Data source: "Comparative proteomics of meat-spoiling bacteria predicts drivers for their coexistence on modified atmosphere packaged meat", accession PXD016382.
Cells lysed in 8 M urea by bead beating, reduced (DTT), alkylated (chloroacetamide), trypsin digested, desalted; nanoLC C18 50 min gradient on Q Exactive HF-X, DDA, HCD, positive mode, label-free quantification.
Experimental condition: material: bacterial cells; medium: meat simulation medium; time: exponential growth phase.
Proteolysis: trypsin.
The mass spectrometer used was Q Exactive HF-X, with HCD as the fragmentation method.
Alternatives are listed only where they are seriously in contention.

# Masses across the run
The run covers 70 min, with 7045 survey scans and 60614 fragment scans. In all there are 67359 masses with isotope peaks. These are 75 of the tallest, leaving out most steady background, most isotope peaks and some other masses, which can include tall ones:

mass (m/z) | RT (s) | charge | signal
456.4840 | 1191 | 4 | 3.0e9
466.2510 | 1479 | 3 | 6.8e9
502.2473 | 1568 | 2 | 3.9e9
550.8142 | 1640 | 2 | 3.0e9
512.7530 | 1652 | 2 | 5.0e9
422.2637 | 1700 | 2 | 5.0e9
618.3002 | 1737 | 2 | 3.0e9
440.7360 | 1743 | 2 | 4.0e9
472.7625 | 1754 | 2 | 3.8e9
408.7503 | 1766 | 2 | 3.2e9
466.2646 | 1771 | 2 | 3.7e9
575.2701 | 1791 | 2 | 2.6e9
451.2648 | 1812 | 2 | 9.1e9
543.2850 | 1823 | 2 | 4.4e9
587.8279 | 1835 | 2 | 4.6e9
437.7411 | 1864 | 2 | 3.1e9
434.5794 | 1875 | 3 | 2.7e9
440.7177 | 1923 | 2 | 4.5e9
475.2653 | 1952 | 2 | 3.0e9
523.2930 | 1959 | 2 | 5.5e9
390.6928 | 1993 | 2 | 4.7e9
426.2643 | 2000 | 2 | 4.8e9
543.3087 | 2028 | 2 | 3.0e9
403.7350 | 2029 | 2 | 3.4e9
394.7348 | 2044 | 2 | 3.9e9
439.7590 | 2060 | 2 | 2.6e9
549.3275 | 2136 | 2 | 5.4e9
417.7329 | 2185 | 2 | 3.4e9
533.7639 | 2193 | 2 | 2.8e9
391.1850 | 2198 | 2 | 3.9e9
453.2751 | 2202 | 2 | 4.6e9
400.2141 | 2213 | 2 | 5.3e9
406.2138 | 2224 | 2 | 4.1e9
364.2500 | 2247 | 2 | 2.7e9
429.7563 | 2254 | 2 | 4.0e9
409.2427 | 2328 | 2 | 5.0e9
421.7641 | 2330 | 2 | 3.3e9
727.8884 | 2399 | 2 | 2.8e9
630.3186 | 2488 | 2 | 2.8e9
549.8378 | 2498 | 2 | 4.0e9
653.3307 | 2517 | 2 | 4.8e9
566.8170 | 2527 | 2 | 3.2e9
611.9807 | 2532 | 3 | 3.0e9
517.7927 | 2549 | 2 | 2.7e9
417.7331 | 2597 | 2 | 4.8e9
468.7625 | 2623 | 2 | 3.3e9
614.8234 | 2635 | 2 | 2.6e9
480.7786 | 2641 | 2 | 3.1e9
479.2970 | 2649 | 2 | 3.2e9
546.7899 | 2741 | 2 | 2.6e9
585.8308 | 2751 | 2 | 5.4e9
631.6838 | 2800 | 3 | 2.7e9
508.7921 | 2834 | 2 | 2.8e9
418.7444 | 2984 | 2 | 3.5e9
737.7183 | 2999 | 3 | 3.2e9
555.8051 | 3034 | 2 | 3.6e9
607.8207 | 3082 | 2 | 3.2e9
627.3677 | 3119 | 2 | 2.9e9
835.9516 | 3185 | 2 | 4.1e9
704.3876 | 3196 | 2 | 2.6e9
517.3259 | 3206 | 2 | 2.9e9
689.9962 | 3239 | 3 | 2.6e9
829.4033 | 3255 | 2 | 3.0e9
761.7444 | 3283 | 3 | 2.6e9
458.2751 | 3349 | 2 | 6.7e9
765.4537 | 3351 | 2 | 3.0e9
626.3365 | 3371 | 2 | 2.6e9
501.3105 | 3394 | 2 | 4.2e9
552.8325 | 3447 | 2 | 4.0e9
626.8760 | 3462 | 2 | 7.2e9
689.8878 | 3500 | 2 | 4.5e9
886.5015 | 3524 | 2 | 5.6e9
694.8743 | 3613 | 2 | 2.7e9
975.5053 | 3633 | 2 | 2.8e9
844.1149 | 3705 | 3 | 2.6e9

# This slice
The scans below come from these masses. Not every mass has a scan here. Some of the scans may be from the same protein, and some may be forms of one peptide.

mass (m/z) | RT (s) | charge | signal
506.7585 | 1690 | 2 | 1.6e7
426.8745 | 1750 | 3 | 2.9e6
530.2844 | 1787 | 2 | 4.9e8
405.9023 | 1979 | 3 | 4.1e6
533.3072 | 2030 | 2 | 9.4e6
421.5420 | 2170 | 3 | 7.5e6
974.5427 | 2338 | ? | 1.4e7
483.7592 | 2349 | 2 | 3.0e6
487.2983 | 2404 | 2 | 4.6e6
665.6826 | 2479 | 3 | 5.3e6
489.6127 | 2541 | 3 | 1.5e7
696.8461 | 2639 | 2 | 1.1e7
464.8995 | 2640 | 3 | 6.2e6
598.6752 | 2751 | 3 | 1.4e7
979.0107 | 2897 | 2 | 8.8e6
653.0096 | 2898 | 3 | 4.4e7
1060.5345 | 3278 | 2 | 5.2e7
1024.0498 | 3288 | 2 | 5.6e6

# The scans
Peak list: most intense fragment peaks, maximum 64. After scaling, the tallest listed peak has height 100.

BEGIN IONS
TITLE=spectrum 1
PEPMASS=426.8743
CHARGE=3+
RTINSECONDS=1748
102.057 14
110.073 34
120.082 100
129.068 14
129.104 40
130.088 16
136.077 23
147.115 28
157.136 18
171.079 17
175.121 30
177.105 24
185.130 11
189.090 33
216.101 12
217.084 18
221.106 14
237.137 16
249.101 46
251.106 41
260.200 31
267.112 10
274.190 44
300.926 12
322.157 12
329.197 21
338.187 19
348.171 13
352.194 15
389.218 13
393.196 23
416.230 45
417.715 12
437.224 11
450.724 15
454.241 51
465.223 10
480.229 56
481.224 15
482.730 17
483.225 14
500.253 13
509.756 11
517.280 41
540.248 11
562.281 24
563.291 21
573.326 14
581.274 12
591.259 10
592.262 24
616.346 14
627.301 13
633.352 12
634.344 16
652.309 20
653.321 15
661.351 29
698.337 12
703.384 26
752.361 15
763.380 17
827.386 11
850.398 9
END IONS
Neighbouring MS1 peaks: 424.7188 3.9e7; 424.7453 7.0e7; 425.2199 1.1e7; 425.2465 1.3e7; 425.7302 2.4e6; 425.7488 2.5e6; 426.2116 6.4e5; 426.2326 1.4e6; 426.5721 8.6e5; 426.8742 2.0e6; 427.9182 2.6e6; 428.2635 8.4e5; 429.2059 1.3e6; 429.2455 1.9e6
Assignment: TNVHEAFSAM(ox)R
Conf.: 99%
Identified fragments: [(120.082, "imm. F"), (480.229, "y4"), (416.230, "y4-64"), (110.073, "imm. H"), (175.121, "y1"), (393.196, "y3"), (329.197, "y3-64"), (652.309, "b6"), (482.730, "y8^2"), (763.380, "y7-64"), (450.724, "y8-64^2"), (102.057, "imm. E"), (627.301, "y5"), (216.101, "b2"), (581.274, "b5"), (322.157, "y2"), (698.337, "y6"), (827.386, "y7")]

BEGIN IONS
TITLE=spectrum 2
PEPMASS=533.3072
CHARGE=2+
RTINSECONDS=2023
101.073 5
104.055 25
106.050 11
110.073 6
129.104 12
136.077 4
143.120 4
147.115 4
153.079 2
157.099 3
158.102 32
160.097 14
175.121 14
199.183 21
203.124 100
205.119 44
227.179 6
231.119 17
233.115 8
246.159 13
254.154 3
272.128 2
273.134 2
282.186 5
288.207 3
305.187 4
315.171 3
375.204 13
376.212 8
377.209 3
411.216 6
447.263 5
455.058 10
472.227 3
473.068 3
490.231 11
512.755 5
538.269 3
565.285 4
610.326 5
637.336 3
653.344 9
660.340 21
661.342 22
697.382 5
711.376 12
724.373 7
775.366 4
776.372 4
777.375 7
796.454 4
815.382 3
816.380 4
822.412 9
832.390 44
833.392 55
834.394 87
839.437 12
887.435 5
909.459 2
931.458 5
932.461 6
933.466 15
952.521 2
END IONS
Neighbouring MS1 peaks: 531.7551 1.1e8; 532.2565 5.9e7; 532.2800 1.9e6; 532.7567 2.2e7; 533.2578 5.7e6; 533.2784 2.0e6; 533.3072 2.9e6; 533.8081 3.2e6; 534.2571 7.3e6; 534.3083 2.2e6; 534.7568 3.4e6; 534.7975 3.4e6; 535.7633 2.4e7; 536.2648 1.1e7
Assignment: LLQTYAAGTK
Conf.: 90%
Identified fragments: [(199.183, "a2"), (711.376, "y7"), (129.104, "y1-18"), (839.437, "y8"), (822.412, "y8-17"), (411.216, "y8-18^2"), (227.179, "b2"), (610.326, "y6"), (101.073, "imm. Q"), (447.263, "y5"), (136.077, "imm. Y"), (147.115, "y1"), (305.187, "y3"), (952.521, "y9")]
Likely also present: MVGDGIDEAR, charge 2, m/z 531.75; its peaks: y1 175.121, b2 231.119, y2 246.159, y3 375.204, y4 490.231, y6 660.340, y7 775.366, y8 832.390, y9 931.458

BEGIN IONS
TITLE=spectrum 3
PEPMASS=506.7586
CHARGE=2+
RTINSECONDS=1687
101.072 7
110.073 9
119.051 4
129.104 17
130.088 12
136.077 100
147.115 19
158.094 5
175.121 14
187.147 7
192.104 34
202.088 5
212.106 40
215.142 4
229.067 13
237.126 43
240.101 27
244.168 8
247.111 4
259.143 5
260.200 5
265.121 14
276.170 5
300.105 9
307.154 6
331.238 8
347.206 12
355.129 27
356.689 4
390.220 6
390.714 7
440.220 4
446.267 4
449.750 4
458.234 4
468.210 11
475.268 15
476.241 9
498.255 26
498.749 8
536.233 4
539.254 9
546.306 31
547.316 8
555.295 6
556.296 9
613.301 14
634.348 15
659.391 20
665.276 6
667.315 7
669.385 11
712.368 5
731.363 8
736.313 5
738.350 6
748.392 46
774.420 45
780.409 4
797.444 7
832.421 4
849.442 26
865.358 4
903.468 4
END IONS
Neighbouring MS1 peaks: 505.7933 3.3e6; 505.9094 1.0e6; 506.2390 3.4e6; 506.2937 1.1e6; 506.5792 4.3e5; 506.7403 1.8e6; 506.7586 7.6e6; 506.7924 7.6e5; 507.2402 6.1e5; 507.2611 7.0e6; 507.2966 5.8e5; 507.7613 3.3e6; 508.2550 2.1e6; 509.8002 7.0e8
Assignment: YTNSTDALK
Conf.: 99%
Identified fragments: [(136.077, "imm. Y"), (748.392, "y7"), (237.126, "a2"), (849.442, "y8"), (147.115, "y1"), (129.104, "y1-18"), (634.348, "y6"), (265.121, "b2"), (130.088, "y1-17"), (547.316, "y5"), (731.363, "y7-17"), (331.238, "y3"), (260.200, "y2"), (446.267, "y4"), (832.421, "y8-17"), (247.111, "b2-18")]

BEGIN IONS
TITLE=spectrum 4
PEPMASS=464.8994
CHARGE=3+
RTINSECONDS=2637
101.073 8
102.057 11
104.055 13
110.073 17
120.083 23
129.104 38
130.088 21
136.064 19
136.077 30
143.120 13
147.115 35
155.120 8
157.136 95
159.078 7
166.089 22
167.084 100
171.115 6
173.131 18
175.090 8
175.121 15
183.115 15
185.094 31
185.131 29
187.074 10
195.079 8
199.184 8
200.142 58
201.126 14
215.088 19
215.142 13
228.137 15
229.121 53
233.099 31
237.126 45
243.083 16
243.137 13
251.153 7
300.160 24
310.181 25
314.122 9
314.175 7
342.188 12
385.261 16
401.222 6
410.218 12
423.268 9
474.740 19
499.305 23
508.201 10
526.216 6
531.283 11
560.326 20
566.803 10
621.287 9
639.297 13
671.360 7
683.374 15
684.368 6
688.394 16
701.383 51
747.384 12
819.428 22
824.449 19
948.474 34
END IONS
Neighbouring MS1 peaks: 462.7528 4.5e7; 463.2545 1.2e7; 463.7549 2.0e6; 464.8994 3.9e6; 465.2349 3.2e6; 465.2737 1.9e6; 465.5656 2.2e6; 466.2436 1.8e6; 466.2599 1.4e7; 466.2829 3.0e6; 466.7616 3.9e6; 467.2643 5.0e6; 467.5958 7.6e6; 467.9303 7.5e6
Assignment: EMAIEMQHLYK
Conf.: 99%
Identified fragments: [(129.104, "y1-18"), (147.115, "y1"), (948.474, "y7"), (233.099, "a2"), (136.077, "imm. Y"), (310.181, "y2"), (819.428, "y6"), (130.088, "y1-17"), (560.326, "y4"), (474.740, "y7^2"), (110.073, "imm. H"), (243.083, "b2-18"), (104.055, "imm. M"), (410.218, "y6^2"), (531.283, "y8^2"), (102.057, "a1"), (566.803, "y9^2"), (423.268, "y3"), (314.122, "b3-18"), (101.073, "imm. Q"), (671.360, "y5-17"), (314.175, "internal AIE"), (526.216, "internal EMQH")]

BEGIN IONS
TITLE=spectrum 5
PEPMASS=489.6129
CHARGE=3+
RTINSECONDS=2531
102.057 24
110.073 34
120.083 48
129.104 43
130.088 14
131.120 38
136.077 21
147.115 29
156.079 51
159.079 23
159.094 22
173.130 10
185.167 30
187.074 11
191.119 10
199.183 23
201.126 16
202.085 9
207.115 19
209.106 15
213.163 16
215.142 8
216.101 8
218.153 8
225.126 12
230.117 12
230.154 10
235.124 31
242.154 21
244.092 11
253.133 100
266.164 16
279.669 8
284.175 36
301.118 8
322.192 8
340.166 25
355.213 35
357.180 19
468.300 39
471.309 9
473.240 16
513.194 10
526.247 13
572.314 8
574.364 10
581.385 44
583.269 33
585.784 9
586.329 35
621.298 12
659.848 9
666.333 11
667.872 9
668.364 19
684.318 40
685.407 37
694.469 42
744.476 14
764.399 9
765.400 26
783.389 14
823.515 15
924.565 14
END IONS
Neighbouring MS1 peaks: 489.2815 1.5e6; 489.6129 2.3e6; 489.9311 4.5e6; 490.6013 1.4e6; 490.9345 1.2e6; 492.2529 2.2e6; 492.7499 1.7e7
Assignment: LQDANTELLLAHK at M+1
Conf.: 99%
Identified fragments: [(581.385, "y5"), (129.104, "y1-18"), (694.469, "y6"), (468.300, "y4"), (284.175, "y2"), (355.213, "y3"), (110.073, "imm. H"), (147.115, "y1"), (102.057, "imm. E"), (242.154, "b2"), (357.180, "b3"), (668.364, "y12-17^2"), (266.164, "y2-18"), (823.515, "y7"), (130.088, "y1-17"), (924.565, "y8"), (225.126, "b2-17"), (667.872, "y12-18^2"), (301.118, "internal DAN"), (322.192, "internal LAH")]

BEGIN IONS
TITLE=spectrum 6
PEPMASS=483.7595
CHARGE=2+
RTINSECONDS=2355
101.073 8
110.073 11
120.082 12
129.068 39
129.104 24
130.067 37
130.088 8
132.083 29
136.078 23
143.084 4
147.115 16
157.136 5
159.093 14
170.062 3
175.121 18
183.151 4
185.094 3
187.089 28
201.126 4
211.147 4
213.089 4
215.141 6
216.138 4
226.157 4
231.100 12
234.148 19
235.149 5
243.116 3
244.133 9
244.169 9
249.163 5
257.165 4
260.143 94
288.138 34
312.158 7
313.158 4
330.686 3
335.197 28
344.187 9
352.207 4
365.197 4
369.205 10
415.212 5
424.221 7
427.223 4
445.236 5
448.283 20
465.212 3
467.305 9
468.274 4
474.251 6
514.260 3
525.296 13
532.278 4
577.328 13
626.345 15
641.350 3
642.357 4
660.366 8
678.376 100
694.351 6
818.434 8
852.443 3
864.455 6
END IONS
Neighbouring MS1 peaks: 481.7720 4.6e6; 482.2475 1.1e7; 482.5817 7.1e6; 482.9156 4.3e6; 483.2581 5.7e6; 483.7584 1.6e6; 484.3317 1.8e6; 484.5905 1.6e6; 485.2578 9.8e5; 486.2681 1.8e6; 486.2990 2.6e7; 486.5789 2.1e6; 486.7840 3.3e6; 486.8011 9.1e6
Assignment: TWTELTSK at M+1
Conf.: 99%
Identified fragments: [(678.376, "y6"), (260.143, "a2"), (288.138, "b2"), (335.197, "y3"), (129.104, "y1-18"), (448.283, "y4"), (234.148, "y2"), (147.115, "y1"), (159.093, "imm. W"), (577.328, "y5"), (231.100, "internal TE"), (344.187, "internal TEL"), (130.088, "y1-17"), (660.366, "y6-18"), (424.221, "y7-17^2"), (864.455, "y7"), (474.251, "precursor-18^2"), (215.141, "internal LT"), (445.236, "internal TELT"), (216.138, "y2-18"), (213.089, "internal TE-18"), (330.686, "y6-18^2")]

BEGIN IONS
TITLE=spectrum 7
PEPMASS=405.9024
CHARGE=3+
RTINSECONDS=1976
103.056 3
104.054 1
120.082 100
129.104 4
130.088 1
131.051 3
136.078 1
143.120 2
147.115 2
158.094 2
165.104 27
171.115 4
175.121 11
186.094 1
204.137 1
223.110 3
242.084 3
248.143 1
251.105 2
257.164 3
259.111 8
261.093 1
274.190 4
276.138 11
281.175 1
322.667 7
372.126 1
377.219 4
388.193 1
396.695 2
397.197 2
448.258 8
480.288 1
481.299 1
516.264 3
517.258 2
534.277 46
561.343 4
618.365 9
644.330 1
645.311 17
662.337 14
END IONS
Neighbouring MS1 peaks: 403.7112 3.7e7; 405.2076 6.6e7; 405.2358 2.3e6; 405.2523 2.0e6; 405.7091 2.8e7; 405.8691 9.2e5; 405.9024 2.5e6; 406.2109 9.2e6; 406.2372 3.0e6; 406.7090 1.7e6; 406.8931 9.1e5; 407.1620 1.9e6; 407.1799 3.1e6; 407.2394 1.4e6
Assignment: QATKEPLVAMK
Conf.: 90%
Identified fragments: [(448.258, "y4"), (561.343, "y5"), (147.115, "y1"), (104.054, "imm. M"), (130.088, "y1-17"), (281.175, "y5^2")]

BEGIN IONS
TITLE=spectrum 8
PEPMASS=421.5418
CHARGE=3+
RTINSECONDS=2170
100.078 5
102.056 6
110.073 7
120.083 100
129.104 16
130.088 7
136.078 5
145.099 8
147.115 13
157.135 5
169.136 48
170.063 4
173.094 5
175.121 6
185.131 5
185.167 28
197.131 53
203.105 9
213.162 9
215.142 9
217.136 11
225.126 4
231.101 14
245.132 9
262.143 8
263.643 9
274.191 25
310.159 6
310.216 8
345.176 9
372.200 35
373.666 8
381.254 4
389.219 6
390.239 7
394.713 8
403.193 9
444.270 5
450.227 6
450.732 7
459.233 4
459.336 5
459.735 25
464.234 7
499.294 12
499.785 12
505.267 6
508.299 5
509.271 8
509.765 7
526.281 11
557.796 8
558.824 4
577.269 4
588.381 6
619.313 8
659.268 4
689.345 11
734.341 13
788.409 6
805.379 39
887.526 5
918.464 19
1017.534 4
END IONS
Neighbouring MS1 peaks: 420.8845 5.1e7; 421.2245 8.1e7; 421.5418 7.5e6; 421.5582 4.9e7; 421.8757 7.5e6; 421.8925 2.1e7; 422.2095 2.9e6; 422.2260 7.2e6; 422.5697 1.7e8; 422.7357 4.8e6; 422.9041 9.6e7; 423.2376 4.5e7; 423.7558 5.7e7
Assignment: TNVHEAFSAMR
Conf.: 50%
Lower-ranked matches: TIPTDDPEVM(ox)K at M+1 (prob. 5%); something unlisted (prob. 45%)
Identified fragments (first sequence): [(120.083, "imm. F"), (110.073, "imm. H"), (464.234, "y4"), (175.121, "y1"), (102.056, "imm. E")]

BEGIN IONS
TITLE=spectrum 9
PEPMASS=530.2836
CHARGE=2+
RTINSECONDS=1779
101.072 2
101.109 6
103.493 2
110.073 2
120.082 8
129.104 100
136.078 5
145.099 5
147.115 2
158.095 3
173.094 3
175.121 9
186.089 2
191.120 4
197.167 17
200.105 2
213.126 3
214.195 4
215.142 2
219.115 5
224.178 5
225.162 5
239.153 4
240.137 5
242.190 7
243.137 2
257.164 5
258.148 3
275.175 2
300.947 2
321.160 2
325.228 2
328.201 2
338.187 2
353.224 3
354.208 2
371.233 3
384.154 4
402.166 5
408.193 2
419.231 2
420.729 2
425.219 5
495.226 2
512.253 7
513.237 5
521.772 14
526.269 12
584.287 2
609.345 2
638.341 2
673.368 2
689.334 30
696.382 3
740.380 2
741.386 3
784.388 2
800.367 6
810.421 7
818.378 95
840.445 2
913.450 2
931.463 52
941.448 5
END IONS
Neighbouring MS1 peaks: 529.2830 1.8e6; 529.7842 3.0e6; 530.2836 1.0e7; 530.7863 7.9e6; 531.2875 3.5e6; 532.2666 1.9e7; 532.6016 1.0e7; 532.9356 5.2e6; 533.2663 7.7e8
Assignment: KIEYTSYR
Conf.: 99%
Identified fragments: [(818.378, "y6"), (931.463, "y7"), (689.334, "y5"), (521.772, "precursor-17^2"), (526.269, "y4"), (175.121, "y1"), (242.190, "b2"), (800.367, "y6-18"), (101.109, "a1"), (136.078, "imm. Y"), (225.162, "b2-17"), (224.178, "b2-18"), (425.219, "y3"), (214.195, "a2"), (371.233, "b3"), (158.095, "y1-17"), (353.224, "b3-18"), (408.193, "y3-17"), (354.208, "b3-17"), (321.160, "y2-17"), (243.137, "internal IE"), (215.142, "internal IE-28"), (913.450, "y7-18"), (338.187, "y2")]

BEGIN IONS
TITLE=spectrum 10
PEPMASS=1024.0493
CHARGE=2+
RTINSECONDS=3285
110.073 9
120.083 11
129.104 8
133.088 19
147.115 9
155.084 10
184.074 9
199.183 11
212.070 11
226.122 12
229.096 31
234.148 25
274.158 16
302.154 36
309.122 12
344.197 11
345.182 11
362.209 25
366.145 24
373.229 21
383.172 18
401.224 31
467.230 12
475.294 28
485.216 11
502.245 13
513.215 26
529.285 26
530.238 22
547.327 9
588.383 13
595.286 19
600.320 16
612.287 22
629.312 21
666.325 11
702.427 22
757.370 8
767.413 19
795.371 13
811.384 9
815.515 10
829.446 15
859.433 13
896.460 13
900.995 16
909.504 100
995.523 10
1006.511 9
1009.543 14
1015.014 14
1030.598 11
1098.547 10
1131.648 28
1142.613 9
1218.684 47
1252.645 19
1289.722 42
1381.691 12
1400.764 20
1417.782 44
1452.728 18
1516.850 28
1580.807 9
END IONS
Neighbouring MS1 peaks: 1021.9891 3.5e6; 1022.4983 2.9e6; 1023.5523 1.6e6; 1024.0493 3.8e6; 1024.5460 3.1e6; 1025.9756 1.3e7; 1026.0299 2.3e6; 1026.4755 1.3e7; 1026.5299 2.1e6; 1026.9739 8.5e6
Assignment: NNPGFVQASTNTLNLLQSK at M+1
Conf.: 99%
Identified fragments: [(909.504, "y17^2"), (1218.684, "y11"), (1417.782, "y13"), (1289.722, "y12"), (302.154, "internal PGF"), (229.096, "b2"), (401.224, "internal PGFV"), (1131.648, "y10"), (475.294, "y4"), (1516.850, "y14"), (513.215, "b5-17"), (529.285, "internal PGFVQ"), (362.209, "y3"), (234.148, "y2"), (366.145, "b4-17"), (612.287, "b6-17"), (702.427, "y6"), (530.238, "b5"), (629.312, "b6"), (1400.764, "y13-17"), (383.172, "b4"), (600.320, "internal PGFVQA"), (900.995, "y17-17^2"), (588.383, "y5"), (502.245, "a5"), (309.122, "b3-17"), (212.070, "b2-17"), (1030.598, "y9"), (345.182, "y3-17"), (344.197, "y3-18"), (120.083, "imm. F"), (815.515, "y7"), (155.084, "internal PG"), (147.115, "y1"), (811.384, "b8-17"), (757.370, "b7"), (129.104, "y1-18")]

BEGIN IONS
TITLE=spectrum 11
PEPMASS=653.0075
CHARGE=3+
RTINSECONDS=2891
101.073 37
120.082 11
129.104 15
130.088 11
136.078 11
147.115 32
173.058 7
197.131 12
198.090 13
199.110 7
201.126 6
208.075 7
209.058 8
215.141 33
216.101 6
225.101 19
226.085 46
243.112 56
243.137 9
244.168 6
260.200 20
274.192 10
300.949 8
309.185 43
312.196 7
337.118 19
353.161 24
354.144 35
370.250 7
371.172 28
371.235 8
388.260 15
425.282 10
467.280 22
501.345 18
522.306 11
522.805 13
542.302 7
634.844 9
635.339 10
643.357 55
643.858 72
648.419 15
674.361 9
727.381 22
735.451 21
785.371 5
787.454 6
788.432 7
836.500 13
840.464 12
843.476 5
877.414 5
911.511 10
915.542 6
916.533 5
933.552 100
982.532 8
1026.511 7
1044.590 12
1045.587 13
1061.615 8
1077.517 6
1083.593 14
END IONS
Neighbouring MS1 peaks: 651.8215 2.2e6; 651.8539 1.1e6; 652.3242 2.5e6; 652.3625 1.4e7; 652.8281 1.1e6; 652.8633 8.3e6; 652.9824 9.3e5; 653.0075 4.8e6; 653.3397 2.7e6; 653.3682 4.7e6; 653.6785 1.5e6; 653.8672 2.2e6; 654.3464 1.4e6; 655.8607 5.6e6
Assignment: ELTNDSTITAAIGSHIADK
Conf.: 90%
Identified fragments: [(215.141, "a2"), (147.115, "y1"), (727.381, "y7"), (129.104, "y1-18"), (1083.593, "y11"), (840.464, "y8"), (130.088, "y1-17"), (911.511, "y9"), (243.137, "b2"), (982.532, "y10"), (542.302, "y11^2")]
Likely also present: QNQPTSFLQIK, charge 2, m/z 652.36; its peaks: b2 243.112, y2 260.200, b3 371.172, y3 388.260, y4 501.345, y5 648.419, y6 735.451, y7 836.500, y8 933.552, y9 1061.615

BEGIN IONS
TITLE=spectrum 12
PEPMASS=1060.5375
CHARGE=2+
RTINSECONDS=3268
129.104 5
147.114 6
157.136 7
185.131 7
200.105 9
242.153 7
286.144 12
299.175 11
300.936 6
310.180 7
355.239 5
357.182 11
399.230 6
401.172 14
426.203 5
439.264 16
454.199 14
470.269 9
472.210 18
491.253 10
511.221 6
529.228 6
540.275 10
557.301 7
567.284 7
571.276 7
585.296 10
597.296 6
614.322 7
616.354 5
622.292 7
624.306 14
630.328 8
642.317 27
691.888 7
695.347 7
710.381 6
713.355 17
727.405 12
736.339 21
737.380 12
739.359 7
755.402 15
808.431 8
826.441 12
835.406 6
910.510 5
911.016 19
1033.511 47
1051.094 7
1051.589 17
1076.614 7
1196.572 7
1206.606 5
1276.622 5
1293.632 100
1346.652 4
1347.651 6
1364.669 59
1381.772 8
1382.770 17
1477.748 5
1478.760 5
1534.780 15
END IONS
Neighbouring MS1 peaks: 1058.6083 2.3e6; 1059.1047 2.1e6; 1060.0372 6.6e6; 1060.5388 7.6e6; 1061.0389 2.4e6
Assignment: ALGDDLGIAPYPTVNMGTGEK at M+1
Conf.: 99%
Identified fragments: [(1293.632, "y12"), (1364.669, "y13"), (1033.511, "y10"), (642.317, "b7"), (736.339, "y7"), (472.210, "b5"), (1534.780, "y15"), (755.402, "b8"), (454.199, "b5-18"), (624.306, "b7-18"), (401.172, "internal LGDD"), (727.405, "a8"), (286.144, "internal LGD"), (826.441, "b9"), (357.182, "b4"), (585.296, "b6"), (491.253, "y5"), (808.431, "b9-18"), (157.136, "a2"), (614.322, "a7"), (622.292, "y6"), (567.284, "b6-18"), (557.301, "a6"), (242.153, "b3"), (185.131, "b2"), (1196.572, "y11"), (1347.651, "y13-17"), (399.230, "internal DLGI"), (835.406, "y8"), (147.114, "y1"), (1478.760, "y14 M+1"), (355.239, "internal LGIA"), (129.104, "y1-18"), (1477.748, "y14"), (1346.652, "y13-18")]

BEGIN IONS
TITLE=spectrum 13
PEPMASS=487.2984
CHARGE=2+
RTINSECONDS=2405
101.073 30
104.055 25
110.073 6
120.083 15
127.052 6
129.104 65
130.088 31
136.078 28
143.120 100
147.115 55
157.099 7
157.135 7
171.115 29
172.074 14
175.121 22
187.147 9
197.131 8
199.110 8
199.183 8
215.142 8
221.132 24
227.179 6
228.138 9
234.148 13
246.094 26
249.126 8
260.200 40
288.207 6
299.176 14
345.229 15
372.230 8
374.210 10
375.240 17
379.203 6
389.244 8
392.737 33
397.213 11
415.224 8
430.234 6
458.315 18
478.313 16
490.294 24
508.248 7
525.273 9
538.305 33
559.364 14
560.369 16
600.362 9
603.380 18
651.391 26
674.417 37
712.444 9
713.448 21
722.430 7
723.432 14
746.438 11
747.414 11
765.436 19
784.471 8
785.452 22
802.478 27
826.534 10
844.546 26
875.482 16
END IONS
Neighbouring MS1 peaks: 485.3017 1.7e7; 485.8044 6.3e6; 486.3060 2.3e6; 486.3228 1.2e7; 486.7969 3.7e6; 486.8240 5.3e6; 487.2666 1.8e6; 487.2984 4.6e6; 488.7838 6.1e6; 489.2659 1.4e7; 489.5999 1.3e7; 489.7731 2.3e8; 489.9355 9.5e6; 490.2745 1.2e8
Assignment: AVQALTEIK at M+1
Conf.: 99%
Identified fragments: [(143.120, "a2"), (129.104, "y1-18"), (147.115, "y1"), (260.200, "y2"), (674.417, "y6"), (392.737, "y7-18^2"), (130.088, "y1-17"), (101.073, "imm. Q"), (171.115, "b2"), (802.478, "y7"), (490.294, "y4"), (785.452, "y7-17"), (603.380, "y5"), (299.176, "b3"), (415.224, "internal ALTE"), (389.244, "y3"), (784.471, "y7-18")]

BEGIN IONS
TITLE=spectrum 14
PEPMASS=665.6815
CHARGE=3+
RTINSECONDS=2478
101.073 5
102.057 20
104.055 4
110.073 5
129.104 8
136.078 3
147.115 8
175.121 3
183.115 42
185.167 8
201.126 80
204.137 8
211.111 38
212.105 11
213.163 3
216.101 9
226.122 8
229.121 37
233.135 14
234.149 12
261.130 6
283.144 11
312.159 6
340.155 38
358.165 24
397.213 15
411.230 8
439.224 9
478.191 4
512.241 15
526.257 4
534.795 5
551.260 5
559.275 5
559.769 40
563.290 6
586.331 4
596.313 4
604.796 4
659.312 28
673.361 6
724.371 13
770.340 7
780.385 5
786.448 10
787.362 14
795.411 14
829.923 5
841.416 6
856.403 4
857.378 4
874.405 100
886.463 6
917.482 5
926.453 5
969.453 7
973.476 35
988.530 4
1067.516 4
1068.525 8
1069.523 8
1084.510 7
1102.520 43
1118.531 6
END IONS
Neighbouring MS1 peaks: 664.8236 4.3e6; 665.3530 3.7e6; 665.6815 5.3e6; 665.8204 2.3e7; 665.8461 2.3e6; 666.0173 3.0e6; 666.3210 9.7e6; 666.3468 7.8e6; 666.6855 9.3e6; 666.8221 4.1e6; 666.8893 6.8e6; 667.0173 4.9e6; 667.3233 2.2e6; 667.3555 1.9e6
Assignment: SLKDTQIPNAMAGATYQGK at M+1
Conf.: 99%
Identified fragments: [(201.126, "b2"), (183.115, "b2-18"), (795.411, "y8"), (724.371, "y7"), (283.144, "internal PNA"), (786.448, "b7"), (129.104, "y1-18"), (147.115, "y1"), (204.137, "y2"), (673.361, "b6"), (926.453, "y9"), (101.073, "imm. Q"), (534.795, "b10^2"), (604.796, "y12^2"), (596.313, "y5"), (104.055, "imm. M"), (136.078, "imm. Y")]

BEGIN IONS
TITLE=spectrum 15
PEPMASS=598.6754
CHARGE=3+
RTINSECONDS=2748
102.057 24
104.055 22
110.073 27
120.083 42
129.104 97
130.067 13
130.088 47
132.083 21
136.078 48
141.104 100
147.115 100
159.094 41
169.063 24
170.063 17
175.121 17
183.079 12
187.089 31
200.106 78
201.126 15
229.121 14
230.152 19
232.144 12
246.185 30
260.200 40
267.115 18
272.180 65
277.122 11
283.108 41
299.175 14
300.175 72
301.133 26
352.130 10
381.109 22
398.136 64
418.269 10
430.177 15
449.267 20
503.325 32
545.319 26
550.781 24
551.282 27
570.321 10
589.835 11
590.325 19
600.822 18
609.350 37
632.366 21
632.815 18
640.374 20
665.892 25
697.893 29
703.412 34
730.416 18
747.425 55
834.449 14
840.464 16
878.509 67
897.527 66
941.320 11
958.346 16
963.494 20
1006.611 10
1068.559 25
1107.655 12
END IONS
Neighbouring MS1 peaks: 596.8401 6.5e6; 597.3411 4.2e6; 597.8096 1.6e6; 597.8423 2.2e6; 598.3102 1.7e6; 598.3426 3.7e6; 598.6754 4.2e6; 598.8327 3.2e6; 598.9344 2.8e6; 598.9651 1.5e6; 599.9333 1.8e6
Assignment: LWVDTATKPTYVTAVK at M+1
Conf.: 99%
Identified fragments: [(147.115, "y1"), (129.104, "y1-18"), (300.175, "b2"), (878.509, "y8"), (272.180, "a2"), (747.425, "y14^2"), (136.078, "imm. Y"), (130.088, "y1-17"), (159.094, "imm. W"), (246.185, "y2"), (697.893, "y13^2"), (640.374, "y12^2"), (840.464, "y15^2"), (201.126, "y4-17^2"), (1107.655, "y10"), (1006.611, "y9"), (418.269, "y4")]

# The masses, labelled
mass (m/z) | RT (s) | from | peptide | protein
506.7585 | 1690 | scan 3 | YTNSTDALK | Extracellular solute-binding protein (A0A9Q3XTF9)
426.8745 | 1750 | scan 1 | TNVHEAFSAM(ox)R | PTS cellobiose transporter subunit IIA (A0A9Q3SZQ0)
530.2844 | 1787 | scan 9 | KIEYTSYR | glnA
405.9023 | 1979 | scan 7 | QATKEPLVAMK | Extracellular solute-binding protein (A0A9Q3XTF9)
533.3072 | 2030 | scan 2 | LLQTYAAGTK | PTS cellobiose transporter subunit IIA (A0A9Q3SZQ0)
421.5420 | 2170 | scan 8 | TNVHEAFSAMR (only a guess) | PTS cellobiose transporter subunit IIA (A0A9Q3SZQ0), if the peptide is right
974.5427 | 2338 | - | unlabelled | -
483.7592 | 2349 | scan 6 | TWTELTSK at M+1 | Extracellular solute-binding protein (A0A9Q3XTF9)
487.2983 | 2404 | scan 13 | AVQALTEIK at M+1 | Extracellular solute-binding protein (A0A9Q3XTF9)
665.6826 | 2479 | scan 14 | SLKDTQIPNAMAGATYQGK at M+1 | Extracellular solute-binding protein (A0A9Q3XTF9)
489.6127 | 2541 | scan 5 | LQDANTELLLAHK at M+1 | PTS cellobiose transporter subunit IIA (A0A9Q3SZQ0)
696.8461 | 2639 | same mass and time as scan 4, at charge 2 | EMAIEMQHLYK | PTS cellobiose transporter subunit IIA (A0A9Q3SZQ0)
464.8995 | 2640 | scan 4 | EMAIEMQHLYK | PTS cellobiose transporter subunit IIA (A0A9Q3SZQ0)
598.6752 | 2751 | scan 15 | LWVDTATKPTYVTAVK at M+1 | Extracellular solute-binding protein (A0A9Q3XTF9)
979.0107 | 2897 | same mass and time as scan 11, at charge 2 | ELTNDSTITAAIGSHIADK | glnA
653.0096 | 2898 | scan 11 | ELTNDSTITAAIGSHIADK | glnA
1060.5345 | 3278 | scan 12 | ALGDDLGIAPYPTVNMGTGEK at M+1 | Extracellular solute-binding protein (A0A9Q3XTF9)
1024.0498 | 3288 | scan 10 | NNPGFVQASTNTLNLLQSK at M+1 | Extracellular solute-binding protein (A0A9Q3XTF9)

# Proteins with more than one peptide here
- Scans 1, 2, 4 and 5: 4 peptides of PTS cellobiose transporter subunit IIA (C122C_0501, A0A9Q3SZQ0). These scans cover residues 22-32, 43-55, 60-69 and 91-101 of its 121 residues. Scan 8 may belong here too.
- Scans 3, 6, 7, 10, 12, 13, 14 and 15: 8 peptides of Extracellular solute-binding protein (C122C_0553, A0A9Q3XTF9). These scans cover residues 44-59, 74-82, 120-138, 165-172, 229-247, 265-285, 300-310 and 336-344 of its 410 residues.
- Scans 9 and 11: 2 peptides of Glutamine synthetase (glnA, A0A9Q3XSG2). These scans cover residues 402-420 and 426-433 of its 448 residues.